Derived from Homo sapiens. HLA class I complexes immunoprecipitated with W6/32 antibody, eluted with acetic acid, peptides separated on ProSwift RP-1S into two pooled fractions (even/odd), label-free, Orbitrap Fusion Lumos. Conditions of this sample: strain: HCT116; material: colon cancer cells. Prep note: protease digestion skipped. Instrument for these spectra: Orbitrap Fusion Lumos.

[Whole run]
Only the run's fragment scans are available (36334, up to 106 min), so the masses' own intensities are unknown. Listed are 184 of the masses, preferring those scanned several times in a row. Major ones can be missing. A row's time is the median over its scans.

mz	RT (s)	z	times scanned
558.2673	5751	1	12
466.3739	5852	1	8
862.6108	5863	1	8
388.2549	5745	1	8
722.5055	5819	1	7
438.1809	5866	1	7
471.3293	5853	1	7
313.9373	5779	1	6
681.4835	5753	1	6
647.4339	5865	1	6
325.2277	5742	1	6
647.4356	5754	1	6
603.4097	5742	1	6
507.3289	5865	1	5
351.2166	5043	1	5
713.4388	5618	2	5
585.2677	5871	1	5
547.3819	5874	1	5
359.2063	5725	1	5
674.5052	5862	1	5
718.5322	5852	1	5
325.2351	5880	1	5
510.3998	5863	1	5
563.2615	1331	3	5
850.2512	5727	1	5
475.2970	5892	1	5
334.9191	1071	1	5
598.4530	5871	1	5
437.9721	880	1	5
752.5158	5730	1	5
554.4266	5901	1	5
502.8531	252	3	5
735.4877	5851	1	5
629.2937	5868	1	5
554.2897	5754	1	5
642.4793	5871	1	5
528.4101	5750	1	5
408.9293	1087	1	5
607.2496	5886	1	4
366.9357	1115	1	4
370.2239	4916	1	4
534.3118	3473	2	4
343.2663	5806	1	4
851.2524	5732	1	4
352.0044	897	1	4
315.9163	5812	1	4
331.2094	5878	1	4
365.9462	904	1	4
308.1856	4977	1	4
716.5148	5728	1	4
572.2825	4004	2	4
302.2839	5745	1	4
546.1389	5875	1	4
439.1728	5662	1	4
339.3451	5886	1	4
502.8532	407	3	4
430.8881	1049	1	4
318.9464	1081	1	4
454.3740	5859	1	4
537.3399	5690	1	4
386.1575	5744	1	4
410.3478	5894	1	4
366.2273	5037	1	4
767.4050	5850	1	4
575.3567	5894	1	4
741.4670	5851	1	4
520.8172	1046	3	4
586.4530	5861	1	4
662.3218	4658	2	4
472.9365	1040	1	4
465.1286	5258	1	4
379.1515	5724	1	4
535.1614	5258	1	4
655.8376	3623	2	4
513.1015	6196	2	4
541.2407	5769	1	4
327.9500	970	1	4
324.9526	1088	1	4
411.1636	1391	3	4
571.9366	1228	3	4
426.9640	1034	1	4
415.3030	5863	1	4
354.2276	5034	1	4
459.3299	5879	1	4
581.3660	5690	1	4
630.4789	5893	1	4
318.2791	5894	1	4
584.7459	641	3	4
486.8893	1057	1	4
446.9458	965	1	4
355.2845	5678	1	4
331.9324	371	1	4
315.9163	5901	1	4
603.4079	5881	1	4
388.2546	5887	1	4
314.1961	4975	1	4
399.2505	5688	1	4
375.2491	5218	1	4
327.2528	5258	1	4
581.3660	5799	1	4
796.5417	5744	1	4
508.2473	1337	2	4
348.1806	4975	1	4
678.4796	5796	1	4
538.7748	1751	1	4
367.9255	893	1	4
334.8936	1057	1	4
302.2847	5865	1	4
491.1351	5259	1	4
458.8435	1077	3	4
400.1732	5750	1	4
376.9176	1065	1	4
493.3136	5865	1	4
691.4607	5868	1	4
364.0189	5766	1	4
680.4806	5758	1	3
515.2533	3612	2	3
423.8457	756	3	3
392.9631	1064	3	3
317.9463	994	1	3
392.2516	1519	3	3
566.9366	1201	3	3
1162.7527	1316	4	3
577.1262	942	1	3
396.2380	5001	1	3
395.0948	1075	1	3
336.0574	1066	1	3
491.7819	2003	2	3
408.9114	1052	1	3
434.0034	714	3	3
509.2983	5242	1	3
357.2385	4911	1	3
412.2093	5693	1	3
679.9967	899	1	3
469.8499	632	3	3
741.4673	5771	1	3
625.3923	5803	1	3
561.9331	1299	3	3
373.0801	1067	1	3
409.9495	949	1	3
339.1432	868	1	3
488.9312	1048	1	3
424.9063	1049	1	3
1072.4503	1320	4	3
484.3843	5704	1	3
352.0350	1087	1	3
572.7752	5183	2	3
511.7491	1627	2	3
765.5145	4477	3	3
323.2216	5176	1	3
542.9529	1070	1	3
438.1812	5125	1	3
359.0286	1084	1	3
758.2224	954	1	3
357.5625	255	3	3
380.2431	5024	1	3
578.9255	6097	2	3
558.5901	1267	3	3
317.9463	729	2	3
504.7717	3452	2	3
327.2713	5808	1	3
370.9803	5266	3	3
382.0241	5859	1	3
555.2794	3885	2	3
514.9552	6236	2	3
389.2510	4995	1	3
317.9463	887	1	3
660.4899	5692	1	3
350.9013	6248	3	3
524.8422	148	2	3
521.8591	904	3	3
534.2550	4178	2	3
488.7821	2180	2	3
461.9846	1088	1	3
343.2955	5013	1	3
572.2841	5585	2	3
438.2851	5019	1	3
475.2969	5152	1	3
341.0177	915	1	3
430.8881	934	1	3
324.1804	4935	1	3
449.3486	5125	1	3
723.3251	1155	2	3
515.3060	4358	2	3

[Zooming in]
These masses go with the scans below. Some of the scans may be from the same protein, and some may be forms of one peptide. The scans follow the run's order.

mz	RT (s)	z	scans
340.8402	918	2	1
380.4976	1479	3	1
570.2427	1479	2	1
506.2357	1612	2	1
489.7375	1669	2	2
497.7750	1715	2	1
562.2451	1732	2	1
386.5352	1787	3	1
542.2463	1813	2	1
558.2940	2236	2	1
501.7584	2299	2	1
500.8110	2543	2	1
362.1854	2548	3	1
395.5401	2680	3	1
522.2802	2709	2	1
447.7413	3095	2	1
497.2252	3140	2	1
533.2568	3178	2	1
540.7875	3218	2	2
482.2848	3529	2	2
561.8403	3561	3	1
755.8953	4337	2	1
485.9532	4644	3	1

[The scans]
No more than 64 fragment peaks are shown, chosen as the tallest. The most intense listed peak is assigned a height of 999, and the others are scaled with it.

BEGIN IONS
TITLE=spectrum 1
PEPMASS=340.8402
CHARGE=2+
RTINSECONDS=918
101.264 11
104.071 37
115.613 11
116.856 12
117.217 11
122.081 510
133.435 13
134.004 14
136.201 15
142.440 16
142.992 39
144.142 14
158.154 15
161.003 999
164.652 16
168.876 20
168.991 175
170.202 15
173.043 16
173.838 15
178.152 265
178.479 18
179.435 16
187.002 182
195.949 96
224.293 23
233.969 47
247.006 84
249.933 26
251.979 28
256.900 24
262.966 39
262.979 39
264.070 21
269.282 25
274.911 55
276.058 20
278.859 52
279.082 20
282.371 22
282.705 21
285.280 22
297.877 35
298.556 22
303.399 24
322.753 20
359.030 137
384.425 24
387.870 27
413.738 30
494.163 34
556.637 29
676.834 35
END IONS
Marked peaks: nothing assigned
Candidate: not identified

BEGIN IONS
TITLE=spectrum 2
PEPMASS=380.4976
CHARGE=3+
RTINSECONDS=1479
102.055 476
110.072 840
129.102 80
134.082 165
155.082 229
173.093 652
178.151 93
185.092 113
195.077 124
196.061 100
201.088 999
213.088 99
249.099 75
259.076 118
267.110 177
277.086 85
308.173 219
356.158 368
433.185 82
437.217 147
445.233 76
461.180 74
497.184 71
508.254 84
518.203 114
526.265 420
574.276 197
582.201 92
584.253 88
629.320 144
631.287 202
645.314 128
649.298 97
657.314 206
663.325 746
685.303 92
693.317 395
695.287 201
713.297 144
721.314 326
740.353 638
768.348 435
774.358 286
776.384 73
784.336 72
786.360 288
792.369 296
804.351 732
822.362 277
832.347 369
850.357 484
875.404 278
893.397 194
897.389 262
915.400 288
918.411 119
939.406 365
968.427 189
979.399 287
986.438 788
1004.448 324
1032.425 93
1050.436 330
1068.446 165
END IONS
Marked peaks:
- 356.158: y(3) +HEA
- 526.265: y(5) +GL
- 663.325: y(6) +H
- 792.369: y(7) +E
- 939.406: y(8) +M[Oxidation]
- 1068.446: y(9) +E
- 201.088: b(2) +AE
- 784.336: b(7)
- 1050.436: b(9) +HE
- 508.254: y(5)-H2O
- 645.314: y(6)-H2O
- 774.358: y(7)-H2O
- 875.404: y(8)-CH4SO
- 1004.448: y(9)-CH4SO
- 986.438: b(9)-CH4SO
- 1032.425: b(9)-H2O
- 173.093: a(2)
- 308.173: int HGL
- 437.217: int EHGL
- 445.233: int HGLH
- 102.055: E immonium
- 110.072: H immonium
Candidate: AEM[Oxidation]EHGLHEA (0.99)
Source protein: Ubiquitin carboxyl-terminal hydrolase 54 (USP54, Q70EL1)

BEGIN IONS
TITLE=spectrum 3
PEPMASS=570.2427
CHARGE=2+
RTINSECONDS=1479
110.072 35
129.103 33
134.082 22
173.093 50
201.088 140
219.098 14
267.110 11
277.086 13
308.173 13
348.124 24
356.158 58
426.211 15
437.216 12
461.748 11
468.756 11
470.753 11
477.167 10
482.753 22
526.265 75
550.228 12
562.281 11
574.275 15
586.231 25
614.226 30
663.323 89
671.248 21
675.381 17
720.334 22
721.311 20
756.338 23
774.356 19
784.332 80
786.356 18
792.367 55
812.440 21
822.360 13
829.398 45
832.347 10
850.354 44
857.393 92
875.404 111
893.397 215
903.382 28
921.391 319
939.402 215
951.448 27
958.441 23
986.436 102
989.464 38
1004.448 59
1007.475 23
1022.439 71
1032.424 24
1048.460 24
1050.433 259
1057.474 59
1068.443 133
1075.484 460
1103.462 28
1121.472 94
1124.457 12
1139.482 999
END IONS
Same neutral mass as scan 2, in a different charge state and at about the same time. Recurring here: scan 2's b(7), b(9), y(3), y(5), y(6), y(7), y(8) and y(9).
Marked peaks:
- 219.098: y(2) +EA
- 356.158: y(3) +H
- 526.265: y(5) +GL
- 663.323: y(6) +H
- 792.367: y(7) +E
- 939.402: y(8) +M[Oxidation]
- 1068.443: y(9) +E
- 201.088: b(2) +AE
- 348.124: b(3) +M[Oxidation]
- 477.167: b(4) +E
- 614.226: b(5) +H
- 671.248: b(6) +G
- 784.332: b(7) +L
- 921.391: b(8) +H
- 1050.433: b(9) +E
- 774.356: y(7)-H2O
- 875.404: y(8)-CH4SO
- 1004.448: y(9)-CH4SO
- 550.228: b(5)-CH4SO
- 720.334: b(7)-CH4SO
- 857.393: b(8)-CH4SO
- 903.382: b(8)-H2O
- 986.436: b(9)-CH4SO
- 1032.424: b(9)-H2O
- 173.093: a(2)
- 586.231: a(5)
- 756.338: a(7)
- 893.397: a(8)
- 1022.439: a(9)
- 1139.482: prec
- 308.173: int HGL
- 437.216: int EHGL
- 110.072: H immonium
Candidate: AEM[Oxidation]EHGLHEA (0.99)
Source protein: Ubiquitin carboxyl-terminal hydrolase 54 (USP54, Q70EL1)

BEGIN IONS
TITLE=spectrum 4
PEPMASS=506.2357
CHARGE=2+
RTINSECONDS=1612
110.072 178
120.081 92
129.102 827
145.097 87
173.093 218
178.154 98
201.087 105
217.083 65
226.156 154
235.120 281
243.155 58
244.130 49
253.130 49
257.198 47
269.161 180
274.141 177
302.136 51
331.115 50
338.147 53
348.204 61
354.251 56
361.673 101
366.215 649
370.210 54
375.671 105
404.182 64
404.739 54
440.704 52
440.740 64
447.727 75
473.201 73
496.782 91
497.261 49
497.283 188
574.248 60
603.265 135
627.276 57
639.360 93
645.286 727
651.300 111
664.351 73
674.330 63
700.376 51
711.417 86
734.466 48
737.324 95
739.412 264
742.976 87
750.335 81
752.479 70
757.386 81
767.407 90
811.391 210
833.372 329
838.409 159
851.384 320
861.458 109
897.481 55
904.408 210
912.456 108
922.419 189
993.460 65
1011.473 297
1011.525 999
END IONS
Marked peaks:
- 674.330: y(7)
- 811.391: y(8) +H
- 201.087: b(2) +AE
- 338.147: b(3) +H
- 603.265: b(6) +GAH
- 302.136: b(6)++
- 750.335: b(7) +F
- 375.671: b(7)++
- 851.384: b(8) +T
- 922.419: b(9) +A
- 244.130: y(3)-H2O
- 833.372: b(8)-H2O
- 904.408: b(9)-H2O
- 173.093: a(2)
- 1011.473: prec
- 110.072: H immonium
- 120.081: F immonium
Candidate: AEHGAHFTAA (0.99)
Source protein: Peroxisome assembly protein 12 (PEX12, O00623)

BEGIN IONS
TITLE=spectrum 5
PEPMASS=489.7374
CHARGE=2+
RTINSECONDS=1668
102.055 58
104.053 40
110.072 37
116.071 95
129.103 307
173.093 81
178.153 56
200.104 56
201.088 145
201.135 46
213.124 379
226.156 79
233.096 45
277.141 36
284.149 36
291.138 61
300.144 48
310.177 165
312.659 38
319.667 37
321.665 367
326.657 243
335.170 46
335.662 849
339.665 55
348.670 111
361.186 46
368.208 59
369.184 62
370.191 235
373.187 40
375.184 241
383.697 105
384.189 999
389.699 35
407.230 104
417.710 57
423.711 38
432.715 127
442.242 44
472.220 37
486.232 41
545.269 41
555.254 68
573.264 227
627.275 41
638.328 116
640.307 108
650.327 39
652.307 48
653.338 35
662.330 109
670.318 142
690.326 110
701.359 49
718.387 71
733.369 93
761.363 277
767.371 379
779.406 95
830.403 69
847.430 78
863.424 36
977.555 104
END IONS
Marked peaks:
- 718.387: y(7)
- 847.430: y(8) +E
- 690.326: b(6)
- 761.363: b(7) +A
- 200.104: y(2)-H2O
- 201.088: y(2)-NH3
- 701.359: y(7)-NH3
- 830.403: y(8)-NH3
- 233.096: a(2)
- 662.330: a(6)
- 733.369: a(7)
- 102.055: E immonium
- 104.053: M immonium
Candidate: MESRSVAQA (0.90)
Source protein: Zinc finger protein 283 (ZNF283, Q8N7M2)

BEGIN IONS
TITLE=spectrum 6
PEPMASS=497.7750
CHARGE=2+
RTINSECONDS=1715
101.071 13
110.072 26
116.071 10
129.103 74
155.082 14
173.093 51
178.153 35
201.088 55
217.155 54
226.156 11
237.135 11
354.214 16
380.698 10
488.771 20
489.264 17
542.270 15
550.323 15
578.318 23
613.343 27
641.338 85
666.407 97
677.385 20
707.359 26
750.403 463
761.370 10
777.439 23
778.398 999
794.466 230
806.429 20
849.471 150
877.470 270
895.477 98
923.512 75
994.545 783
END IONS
Marked peaks:
- 217.155: y(2) +VV
- 354.214: y(3) +H
- 666.407: y(6) +GRV
- 794.466: y(7) +Q
- 923.512: y(8) +E
- 201.088: b(2) +AE
- 542.270: b(5) +QGR
- 641.338: b(6) +V
- 778.398: b(7) +H
- 877.470: b(8) +V
- 777.439: y(7)-NH3
- 761.370: b(7)-NH3
- 380.698: b(7)-H2O++
- 173.093: a(2)
- 613.343: a(6)
- 750.403: a(7)
- 849.471: a(8)
- 488.771: prec-H2O++
- 489.264: prec-NH3++
- 994.545: prec
- 237.135: int VH
- 101.071: Q immonium
- 110.072: H immonium
Candidate: AEQGRVHVV (0.99)
Source protein: A disintegrin and metalloproteinase with thrombospondin motifs 2 (ADAMTS2, O95450)

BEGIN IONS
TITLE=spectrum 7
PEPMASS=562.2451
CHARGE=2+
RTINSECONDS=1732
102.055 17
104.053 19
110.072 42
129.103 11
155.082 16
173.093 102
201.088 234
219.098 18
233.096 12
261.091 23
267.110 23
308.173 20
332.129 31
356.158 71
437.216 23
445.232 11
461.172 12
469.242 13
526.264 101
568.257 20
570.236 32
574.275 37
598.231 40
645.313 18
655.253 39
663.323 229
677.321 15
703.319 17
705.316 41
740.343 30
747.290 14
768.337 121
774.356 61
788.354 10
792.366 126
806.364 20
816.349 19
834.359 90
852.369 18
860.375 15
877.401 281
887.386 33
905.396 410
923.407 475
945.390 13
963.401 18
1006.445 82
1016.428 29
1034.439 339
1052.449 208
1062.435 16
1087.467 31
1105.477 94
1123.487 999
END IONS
Compared with scan 3, this peptide measures about 16.00 Da lighter. The peaks in common include that scan's b(2), y(2), y(3), y(5), y(6) and y(7). Shifted by that mass: scan 3's b(3) to 332.129, b(4) to 461.172, b(5) to 598.231, b(6) to 655.253, b(7) to 768.337.
Marked peaks:
- 219.098: y(2) +EA
- 356.158: y(3) +H
- 469.242: y(4) +L
- 526.264: y(5) +G
- 663.323: y(6) +H
- 792.366: y(7) +E
- 923.407: y(8) +M
- 1052.449: y(9) +E
- 201.088: b(2) +AE
- 332.129: b(3) +M
- 461.172: b(4) +E
- 598.231: b(5) +H
- 655.253: b(6) +G
- 768.337: b(7) +L
- 905.396: b(8) +H
- 1034.439: b(9) +E
- 645.313: y(6)-H2O
- 774.356: y(7)-H2O
- 887.386: b(8)-H2O
- 1016.428: b(9)-H2O
- 173.093: a(2)
- 570.236: a(5)
- 740.343: a(7)
- 877.401: a(8)
- 1006.445: a(9)
- 1123.487: prec
- 233.096: int EM-CO
- 261.091: int EM
- 267.110: int EH
- 308.173: int HGL
- 437.216: int EHGL
- 445.232: int HGLH
- 102.055: E immonium
- 104.053: M immonium
- 110.072: H immonium
Candidate: AEMEHGLHEA (0.99)
Source protein: Ubiquitin carboxyl-terminal hydrolase 54 (USP54, Q70EL1)

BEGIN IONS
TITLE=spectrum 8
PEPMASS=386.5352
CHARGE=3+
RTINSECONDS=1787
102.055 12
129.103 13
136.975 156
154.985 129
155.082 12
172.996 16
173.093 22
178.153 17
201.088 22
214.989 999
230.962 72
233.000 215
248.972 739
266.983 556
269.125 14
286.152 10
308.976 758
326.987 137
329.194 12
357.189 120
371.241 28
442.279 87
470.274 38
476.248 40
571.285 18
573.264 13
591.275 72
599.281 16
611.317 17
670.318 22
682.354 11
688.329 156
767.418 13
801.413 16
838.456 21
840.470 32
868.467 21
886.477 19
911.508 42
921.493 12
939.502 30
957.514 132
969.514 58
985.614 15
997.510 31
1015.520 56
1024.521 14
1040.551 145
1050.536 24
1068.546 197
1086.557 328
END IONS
Marked peaks:
- 476.248: y(4)
- 591.275: y(5) +D
- 688.329: y(6) +P
- 801.413: y(7) +L
- 957.514: y(8) +R
- 1086.557: y(9) +E
- 201.088: b(2) +AE
- 357.189: b(3) +R
- 470.274: b(4) +L
- 682.354: b(6) +PD
- 838.456: b(7) +R
- 939.502: b(8) +T
- 1068.546: b(9) +E
- 573.264: y(5)-H2O
- 670.318: y(6)-H2O
- 921.493: b(8)-H2O
- 1050.536: b(9)-H2O
- 173.093: a(2)
- 329.194: a(3)
- 442.279: a(4)
- 911.508: a(8)
- 1040.551: a(9)
- 599.281: int PDRTE
- 102.055: E immonium
Candidate: AERLPDRTEA (0.99)
Source protein: Microtubule-associated protein 1A (MAP1A, P78559)

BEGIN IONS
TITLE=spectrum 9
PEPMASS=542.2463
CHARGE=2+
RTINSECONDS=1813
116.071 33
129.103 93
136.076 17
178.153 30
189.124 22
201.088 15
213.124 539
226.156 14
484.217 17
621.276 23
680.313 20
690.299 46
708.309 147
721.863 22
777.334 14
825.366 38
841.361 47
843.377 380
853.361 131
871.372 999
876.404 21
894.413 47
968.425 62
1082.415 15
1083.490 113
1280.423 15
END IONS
Marked peaks:
- 116.071: y(1) +P
- 213.124: y(2) +P
- 484.217: b(4)
- 621.276: b(5) +H
- 708.309: b(6) +S
- 871.372: b(7) +Y
- 968.425: b(8) +P
- 690.299: b(6)-H2O
- 853.361: b(7)-H2O
- 680.313: a(6)
- 843.377: a(7)
- 1083.490: prec
- 136.076: Y immonium
Candidate: [Gln->pyro-Glu]-QESRHSYPP (0.99)
Source protein: LIM domain-containing protein ajuba (AJUBA, Q96IF1)

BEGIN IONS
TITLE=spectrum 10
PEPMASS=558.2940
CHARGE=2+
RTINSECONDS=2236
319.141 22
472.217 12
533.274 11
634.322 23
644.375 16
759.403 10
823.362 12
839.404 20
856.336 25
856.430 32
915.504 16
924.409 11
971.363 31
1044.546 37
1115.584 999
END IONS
Marked peaks:
- 644.375: y(6)
- 759.403: y(7) +D
- 915.504: y(8) +R
- 1044.546: y(9) +E
- 472.217: b(4)
- 856.430: b(7) +LRD
- 839.404: b(7)-NH3
- 1115.584: prec
Candidate: AERDLRDIGA (0.90)
Source protein: Protein strawberry notch homolog 1 (SBNO1, A3KN83)

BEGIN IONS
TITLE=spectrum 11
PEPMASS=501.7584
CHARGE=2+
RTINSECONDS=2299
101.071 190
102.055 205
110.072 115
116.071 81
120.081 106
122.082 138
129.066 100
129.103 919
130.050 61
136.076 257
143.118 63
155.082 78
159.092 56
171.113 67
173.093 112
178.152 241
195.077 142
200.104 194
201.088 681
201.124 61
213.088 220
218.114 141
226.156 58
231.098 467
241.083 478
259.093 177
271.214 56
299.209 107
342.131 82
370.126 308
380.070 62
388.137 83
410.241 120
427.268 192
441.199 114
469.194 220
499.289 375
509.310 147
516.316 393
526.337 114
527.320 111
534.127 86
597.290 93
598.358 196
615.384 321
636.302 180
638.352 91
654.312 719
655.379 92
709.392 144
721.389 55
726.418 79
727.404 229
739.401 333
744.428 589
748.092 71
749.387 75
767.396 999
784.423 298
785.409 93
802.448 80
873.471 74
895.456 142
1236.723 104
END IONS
Marked peaks:
- 218.114: y(2) +QA
- 516.316: y(5) +KGL
- 615.384: y(6) +V
- 744.428: y(7) +E
- 873.471: y(8) +E
- 259.093: b(2) +EE
- 388.137: b(3) +E
- 785.409: b(7)
- 200.104: y(2)-H2O
- 201.088: y(2)-NH3
- 499.289: y(5)-NH3
- 598.358: y(6)-NH3
- 726.418: y(7)-H2O
- 727.404: y(7)-NH3
- 241.083: b(2)-H2O
- 370.126: b(3)-H2O
- 469.194: b(4)-H2O
- 597.290: b(5)-H2O
- 654.312: b(6)-H2O
- 767.396: b(7)-H2O
- 895.456: b(8)-H2O
- 102.055: a(1)
- 231.098: a(2)
- 143.118: int GL-CO
- 171.113: int GL
- 299.209: int KGL
- 427.268: int KGLQ
- 101.071: Q immonium
Candidate: EEEVKGLQA (0.99)
Source protein: Keratin, type I cytoskeletal 18 (KRT18, P05783) (or a close relative)

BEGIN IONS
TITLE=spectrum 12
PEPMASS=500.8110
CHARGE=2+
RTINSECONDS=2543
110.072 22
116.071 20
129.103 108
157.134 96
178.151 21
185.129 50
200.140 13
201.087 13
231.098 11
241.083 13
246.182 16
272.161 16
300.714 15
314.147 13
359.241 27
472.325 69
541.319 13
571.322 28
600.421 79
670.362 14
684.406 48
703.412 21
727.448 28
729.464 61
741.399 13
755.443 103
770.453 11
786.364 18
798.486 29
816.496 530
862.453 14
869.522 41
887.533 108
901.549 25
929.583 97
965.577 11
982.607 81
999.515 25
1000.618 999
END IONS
Marked peaks:
- 359.241: y(3) +ARL
- 472.325: y(4) +L
- 600.421: y(5) +K
- 300.714: y(5)++
- 729.464: y(6) +E
- 816.496: y(7) +S
- 929.583: y(8) +L
- 185.129: b(2) +AL
- 272.161: b(3) +S
- 869.522: b(8)
- 798.486: y(7)-H2O
- 157.134: a(2)
- 1000.618: prec
Candidate: ALSEKLARL (0.99)
Source protein: HAUS augmin-like complex subunit 1 (HAUS1, Q96CS2)

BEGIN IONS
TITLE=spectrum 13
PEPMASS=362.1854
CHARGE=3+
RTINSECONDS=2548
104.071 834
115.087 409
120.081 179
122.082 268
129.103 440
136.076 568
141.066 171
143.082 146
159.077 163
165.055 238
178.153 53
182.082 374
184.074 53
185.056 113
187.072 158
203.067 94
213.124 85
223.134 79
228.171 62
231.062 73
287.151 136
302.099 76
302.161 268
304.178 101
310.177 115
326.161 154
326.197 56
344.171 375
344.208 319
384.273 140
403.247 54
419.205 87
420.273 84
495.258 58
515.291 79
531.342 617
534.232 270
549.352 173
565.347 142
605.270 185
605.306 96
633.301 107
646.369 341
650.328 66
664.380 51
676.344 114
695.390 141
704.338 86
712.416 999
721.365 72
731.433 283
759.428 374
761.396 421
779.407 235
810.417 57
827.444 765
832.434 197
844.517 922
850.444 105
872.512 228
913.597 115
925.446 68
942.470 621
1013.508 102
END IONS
Marked peaks:
- 182.082: y(1) +Y
- 310.177: y(2) +K
- 565.347: y(4) +RV
- 712.416: y(5) +F
- 827.444: y(6) +D
- 942.470: y(7) +D
- 1013.508: y(8) +A
- 143.082: b(2) +AA
- 695.390: y(5)-NH3
- 810.417: y(6)-NH3
- 925.446: y(7)-NH3
- 115.087: a(2)
- 302.099: int ADD
- 384.273: int RVK
- 403.247: int FRV
- 419.205: int DFR
- 531.342: int FRVK
- 534.232: int DDFR
- 120.081: F immonium
- 136.076: Y immonium
Candidate: AADDFRVKY (0.99)
Source protein: Keratin, type I cytoskeletal 18 (KRT18, P05783) (or a close relative)

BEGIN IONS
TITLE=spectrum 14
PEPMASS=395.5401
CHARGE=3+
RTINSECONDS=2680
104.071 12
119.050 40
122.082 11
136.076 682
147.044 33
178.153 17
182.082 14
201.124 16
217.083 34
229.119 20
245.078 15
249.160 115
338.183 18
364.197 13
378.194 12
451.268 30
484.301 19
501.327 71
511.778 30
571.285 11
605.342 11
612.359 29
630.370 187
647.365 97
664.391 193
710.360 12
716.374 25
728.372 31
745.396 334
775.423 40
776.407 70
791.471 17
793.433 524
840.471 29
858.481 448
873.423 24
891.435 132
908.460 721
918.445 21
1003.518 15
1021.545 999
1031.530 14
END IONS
Marked peaks:
- 182.082: y(1) +Y
- 338.183: y(2) +R
- 451.268: y(3) +L
- 664.391: y(5) +GR
- 793.433: y(6) +E
- 908.460: y(7) +D
- 1021.545: y(8) +L
- 647.365: y(5)-NH3
- 775.423: y(6)-H2O
- 776.407: y(6)-NH3
- 891.435: y(7)-NH3
- 249.160: a(2)
- 201.124: int LD-CO
- 217.083: int DE-CO
- 229.119: int LD
- 245.078: int DE
- 136.076: Y immonium
Candidate: YLDEGRLRY (0.99)
Source protein: Serine/threonine-protein kinase NLK (NLK, Q9UBE8)

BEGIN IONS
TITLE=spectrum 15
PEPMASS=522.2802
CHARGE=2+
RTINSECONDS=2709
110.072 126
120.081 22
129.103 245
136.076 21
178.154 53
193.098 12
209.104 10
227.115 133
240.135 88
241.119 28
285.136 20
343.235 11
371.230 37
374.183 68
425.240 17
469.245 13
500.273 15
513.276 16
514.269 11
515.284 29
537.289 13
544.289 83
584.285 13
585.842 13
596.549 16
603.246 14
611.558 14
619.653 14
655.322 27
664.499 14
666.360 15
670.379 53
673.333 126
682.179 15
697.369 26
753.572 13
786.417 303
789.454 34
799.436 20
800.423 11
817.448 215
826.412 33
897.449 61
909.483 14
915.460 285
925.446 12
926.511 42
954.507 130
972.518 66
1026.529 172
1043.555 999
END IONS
Marked peaks:
- 227.115: y(2) +HA
- 374.183: y(3) +F
- 544.289: y(5) +GI
- 673.333: y(6) +E
- 786.417: y(7) +I
- 915.460: y(8) +E
- 371.230: b(3) +KEI
- 500.273: b(4) +E
- 670.379: b(6) +GI
- 817.448: b(7) +F
- 954.507: b(8) +H
- 209.104: y(2)-H2O
- 655.322: y(6)-H2O
- 897.449: y(8)-H2O
- 240.135: b(2)-H2O
- 241.119: b(2)-NH3
- 799.436: b(7)-H2O
- 800.423: b(7)-NH3
- 469.245: b(8)-NH3++
- 343.235: a(3)
- 789.454: a(7)
- 926.511: a(8)
- 513.276: prec-H2O++
- 1043.555: prec
- 285.136: int FH
- 110.072: H immonium
- 120.081: F immonium
Candidate: KEIEGIFHA (0.99)
Source protein: Monocarboxylate transporter 1 (SLC16A1, P53985)

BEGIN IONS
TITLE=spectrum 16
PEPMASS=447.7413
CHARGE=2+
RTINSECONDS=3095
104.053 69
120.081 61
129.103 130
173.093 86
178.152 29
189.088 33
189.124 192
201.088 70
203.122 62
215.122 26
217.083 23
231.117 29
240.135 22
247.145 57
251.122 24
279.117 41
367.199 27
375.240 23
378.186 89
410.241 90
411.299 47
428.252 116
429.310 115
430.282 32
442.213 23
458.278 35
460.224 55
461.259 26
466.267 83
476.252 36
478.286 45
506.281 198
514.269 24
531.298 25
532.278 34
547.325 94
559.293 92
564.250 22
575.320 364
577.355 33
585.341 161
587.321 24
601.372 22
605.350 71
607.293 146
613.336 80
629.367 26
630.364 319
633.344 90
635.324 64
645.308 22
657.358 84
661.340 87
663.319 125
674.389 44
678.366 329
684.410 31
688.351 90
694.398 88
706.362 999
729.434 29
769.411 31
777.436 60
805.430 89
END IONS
Marked peaks:
- 189.124: y(2) +VA
- 694.398: y(6)
- 201.088: b(2) +AE
- 428.252: b(4) +KV
- 575.320: b(5) +F
- 706.362: b(6) +M
- 805.430: b(7) +V
- 410.241: b(4)-H2O
- 688.351: b(6)-H2O
- 173.093: a(2)
- 547.325: a(5)
- 678.366: a(6)
- 777.436: a(7)
- 375.240: int KVF
- 378.186: int VFM
- 506.281: int KVFM
- 104.053: M immonium
- 120.081: F immonium
Candidate: AEKVFMVA (0.98)
Source protein: Mitochondrial potassium channel (CCDC51, Q96ER9)

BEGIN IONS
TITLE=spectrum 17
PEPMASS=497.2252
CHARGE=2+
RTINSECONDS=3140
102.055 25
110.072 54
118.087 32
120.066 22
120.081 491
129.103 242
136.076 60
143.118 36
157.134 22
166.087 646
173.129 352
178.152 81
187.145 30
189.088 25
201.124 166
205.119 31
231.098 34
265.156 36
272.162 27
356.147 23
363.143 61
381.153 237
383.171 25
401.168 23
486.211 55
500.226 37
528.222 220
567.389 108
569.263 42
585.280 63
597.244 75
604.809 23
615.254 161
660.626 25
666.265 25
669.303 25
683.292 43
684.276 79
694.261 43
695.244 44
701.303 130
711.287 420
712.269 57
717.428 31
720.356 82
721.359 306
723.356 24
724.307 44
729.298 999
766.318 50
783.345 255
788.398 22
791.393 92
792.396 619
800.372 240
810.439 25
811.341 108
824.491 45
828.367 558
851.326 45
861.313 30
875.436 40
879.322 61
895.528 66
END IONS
Marked peaks:
- 166.087: y(1) +F
- 265.156: y(2) +V
- 381.153: b(3) +NEH
- 528.222: b(4) +F
- 615.254: b(5) +S
- 729.298: b(6) +N
- 828.367: b(7) +V
- 363.143: b(3)-H2O
- 597.244: b(5)-H2O
- 711.287: b(6)-H2O
- 712.269: b(6)-NH3
- 356.147: b(6)-H2O++
- 811.341: b(7)-NH3
- 500.226: a(4)
- 701.303: a(6)
- 800.372: a(7)
- 486.211: int HFSN
- 102.055: E immonium
- 110.072: H immonium
- 120.081: F immonium
Candidate: NEHFSNVF (0.98)
Source protein: Vacuolar protein sorting-associated protein 33B (VPS33B, Q9H267)

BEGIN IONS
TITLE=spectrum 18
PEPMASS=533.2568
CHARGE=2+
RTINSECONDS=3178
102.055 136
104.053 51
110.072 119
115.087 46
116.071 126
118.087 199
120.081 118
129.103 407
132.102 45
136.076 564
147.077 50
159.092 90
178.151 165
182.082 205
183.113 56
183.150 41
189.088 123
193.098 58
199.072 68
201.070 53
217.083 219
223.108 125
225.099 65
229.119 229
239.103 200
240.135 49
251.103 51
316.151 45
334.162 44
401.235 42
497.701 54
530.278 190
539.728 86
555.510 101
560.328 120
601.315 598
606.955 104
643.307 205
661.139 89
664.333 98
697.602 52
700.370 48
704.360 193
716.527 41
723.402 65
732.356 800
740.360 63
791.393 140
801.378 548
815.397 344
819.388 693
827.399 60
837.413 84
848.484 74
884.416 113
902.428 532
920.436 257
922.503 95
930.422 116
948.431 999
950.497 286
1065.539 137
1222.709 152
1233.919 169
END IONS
Marked peaks:
- 118.087: y(1) +V
- 334.162: y(3) +SE
- 401.235: b(3) +RLM
- 530.278: b(4) +E
- 601.315: b(5) +A
- 732.356: b(6) +M
- 819.388: b(7) +S
- 948.431: b(8) +E
- 229.119: y(2)-H2O
- 316.151: y(3)-H2O
- 801.378: b(7)-H2O
- 930.422: b(8)-H2O
- 704.360: a(6)
- 791.393: a(7)
- 920.436: a(8)
- 102.055: E immonium
- 104.053: M immonium
Candidate: RLMEAMSEV (0.99)
Source protein: Vacuolar protein sorting-associated protein 33B (VPS33B, Q9H267)

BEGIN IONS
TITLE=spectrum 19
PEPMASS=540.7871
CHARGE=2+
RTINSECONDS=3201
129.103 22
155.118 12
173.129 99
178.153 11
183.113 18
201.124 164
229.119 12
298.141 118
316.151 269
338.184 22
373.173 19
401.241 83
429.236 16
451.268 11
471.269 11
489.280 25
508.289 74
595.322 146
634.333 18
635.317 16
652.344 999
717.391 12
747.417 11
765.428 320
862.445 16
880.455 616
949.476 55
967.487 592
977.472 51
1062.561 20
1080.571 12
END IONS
Marked peaks:
- 338.184: y(2) +RY
- 451.268: y(3) +I
- 508.289: y(4) +G
- 595.322: y(5) +S
- 652.344: y(6) +G
- 765.428: y(7) +I
- 880.455: y(8) +D
- 967.487: y(9) +S
- 201.124: b(2) +LS
- 316.151: b(3) +D
- 429.236: b(4) +I
- 634.333: y(6)-H2O
- 635.317: y(6)-NH3
- 747.417: y(7)-H2O
- 862.445: y(8)-H2O
- 949.476: y(9)-H2O
- 183.113: b(2)-H2O
- 298.141: b(3)-H2O
- 173.129: a(2)
- 401.241: a(4)
- 1080.571: prec
- 229.119: int DI
- 373.173: int SDIG
Candidate: LSDIGSGIRY (0.99)
Source protein: Inhibitor of nuclear factor kappa-B kinase subunit alpha (CHUK, O15111)

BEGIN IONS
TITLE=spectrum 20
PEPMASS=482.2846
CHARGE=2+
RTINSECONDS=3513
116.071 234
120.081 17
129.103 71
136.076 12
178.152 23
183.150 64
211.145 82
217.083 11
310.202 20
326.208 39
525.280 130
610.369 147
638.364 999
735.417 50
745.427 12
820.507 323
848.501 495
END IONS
Marked peaks:
- 116.071: y(1) +P
- 326.208: y(3) +PL
- 525.280: b(5)
- 638.364: b(6) +I
- 735.417: b(7) +P
- 848.501: b(8) +L
- 211.145: y(2)-H2O
- 610.369: a(6)
- 820.507: a(8)
Candidate: KPQNGIPLP (0.98)
Source protein: SH3 domain-binding glutamic acid-rich protein (SH3BGR, P55822)

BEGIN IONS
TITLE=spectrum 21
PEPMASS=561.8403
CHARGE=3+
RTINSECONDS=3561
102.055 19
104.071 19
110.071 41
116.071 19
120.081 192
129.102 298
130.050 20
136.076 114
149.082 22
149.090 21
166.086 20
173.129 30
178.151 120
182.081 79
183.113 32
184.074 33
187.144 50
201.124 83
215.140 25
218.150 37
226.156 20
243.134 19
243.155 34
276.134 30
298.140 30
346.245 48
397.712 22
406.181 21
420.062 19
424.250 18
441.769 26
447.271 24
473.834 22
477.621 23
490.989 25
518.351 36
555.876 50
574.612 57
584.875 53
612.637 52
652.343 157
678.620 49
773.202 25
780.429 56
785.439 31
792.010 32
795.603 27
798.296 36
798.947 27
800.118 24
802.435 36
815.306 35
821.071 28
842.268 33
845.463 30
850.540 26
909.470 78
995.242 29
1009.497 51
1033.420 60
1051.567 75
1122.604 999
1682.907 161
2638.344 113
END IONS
Marked peaks: nothing assigned
Candidate: no peptide assigned

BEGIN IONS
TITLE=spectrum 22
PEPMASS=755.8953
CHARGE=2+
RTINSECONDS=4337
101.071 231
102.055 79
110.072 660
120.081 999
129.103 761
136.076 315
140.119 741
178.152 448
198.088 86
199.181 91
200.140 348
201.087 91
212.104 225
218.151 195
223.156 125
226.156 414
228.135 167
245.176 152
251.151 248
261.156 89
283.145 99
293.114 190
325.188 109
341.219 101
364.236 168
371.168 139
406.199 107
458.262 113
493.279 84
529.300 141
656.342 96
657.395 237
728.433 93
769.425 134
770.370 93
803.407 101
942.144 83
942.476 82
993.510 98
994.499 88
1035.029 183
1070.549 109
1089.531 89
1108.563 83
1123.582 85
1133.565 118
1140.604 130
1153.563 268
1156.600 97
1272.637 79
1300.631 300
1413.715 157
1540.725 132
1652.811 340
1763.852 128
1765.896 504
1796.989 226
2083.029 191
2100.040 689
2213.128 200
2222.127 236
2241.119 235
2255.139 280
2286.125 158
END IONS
Marked peaks: nothing assigned
Candidate: unidentified

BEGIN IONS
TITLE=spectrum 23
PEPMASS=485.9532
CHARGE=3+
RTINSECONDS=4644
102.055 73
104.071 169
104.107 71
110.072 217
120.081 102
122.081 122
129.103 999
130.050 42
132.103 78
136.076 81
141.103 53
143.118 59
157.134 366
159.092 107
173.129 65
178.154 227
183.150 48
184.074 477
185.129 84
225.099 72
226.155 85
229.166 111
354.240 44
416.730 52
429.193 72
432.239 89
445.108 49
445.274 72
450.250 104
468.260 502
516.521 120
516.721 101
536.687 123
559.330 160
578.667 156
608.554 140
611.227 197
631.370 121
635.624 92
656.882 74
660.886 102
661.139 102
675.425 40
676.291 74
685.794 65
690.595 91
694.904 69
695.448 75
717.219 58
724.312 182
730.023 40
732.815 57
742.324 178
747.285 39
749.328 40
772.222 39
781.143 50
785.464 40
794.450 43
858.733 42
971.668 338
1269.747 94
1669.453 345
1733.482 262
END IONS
Marked peaks: nothing assigned
Candidate: no reliable match

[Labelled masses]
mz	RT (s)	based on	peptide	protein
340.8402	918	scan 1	not assigned	-
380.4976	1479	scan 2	AEM[Oxidation]EHGLHEA	USP54
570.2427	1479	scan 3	AEM[Oxidation]EHGLHEA	USP54
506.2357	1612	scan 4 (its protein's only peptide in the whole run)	AEHGAHFTAA	PEX12 (rests on one peptide)
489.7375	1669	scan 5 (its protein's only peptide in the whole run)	MESRSVAQA	ZNF283 (rests on one peptide)
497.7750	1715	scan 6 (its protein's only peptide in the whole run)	AEQGRVHVV	ADAMTS2 (rests on one peptide)
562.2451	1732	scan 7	AEMEHGLHEA	USP54
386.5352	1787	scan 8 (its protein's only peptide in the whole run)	AERLPDRTEA	MAP1A (rests on one peptide)
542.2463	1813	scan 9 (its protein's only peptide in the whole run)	[Gln->pyro-Glu]-QESRHSYPP	AJUBA (rests on one peptide)
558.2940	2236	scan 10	AERDLRDIGA	SBNO1
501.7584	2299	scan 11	EEEVKGLQA	KRT18 (or a close relative)
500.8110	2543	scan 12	ALSEKLARL	HAUS1
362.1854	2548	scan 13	AADDFRVKY	KRT18 (or a close relative)
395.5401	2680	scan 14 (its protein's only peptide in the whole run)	YLDEGRLRY	NLK (rests on one peptide)
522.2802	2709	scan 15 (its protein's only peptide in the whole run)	KEIEGIFHA	SLC16A1 (rests on one peptide)
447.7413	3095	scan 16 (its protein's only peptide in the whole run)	AEKVFMVA	CCDC51 (rests on one peptide)
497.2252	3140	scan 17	NEHFSNVF	VPS33B
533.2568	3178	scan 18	RLMEAMSEV	VPS33B
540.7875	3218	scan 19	LSDIGSGIRY	CHUK
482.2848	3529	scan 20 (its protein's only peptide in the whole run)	KPQNGIPLP	SH3BGR (rests on one peptide)
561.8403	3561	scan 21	not assigned	-
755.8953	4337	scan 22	not assigned	-
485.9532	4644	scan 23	not assigned	-

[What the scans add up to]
- Scans 11 and 13: 2 peptides of Keratin, type I cytoskeletal 18 (KRT18, P05783). These scans cover residues 160-168 and 218-226 of its 430 residues.
- Scans 17 and 18: 2 peptides of Vacuolar protein sorting-associated protein 33B (VPS33B, Q9H267). These scans cover residues 291-298 and 607-615 of its 617 residues.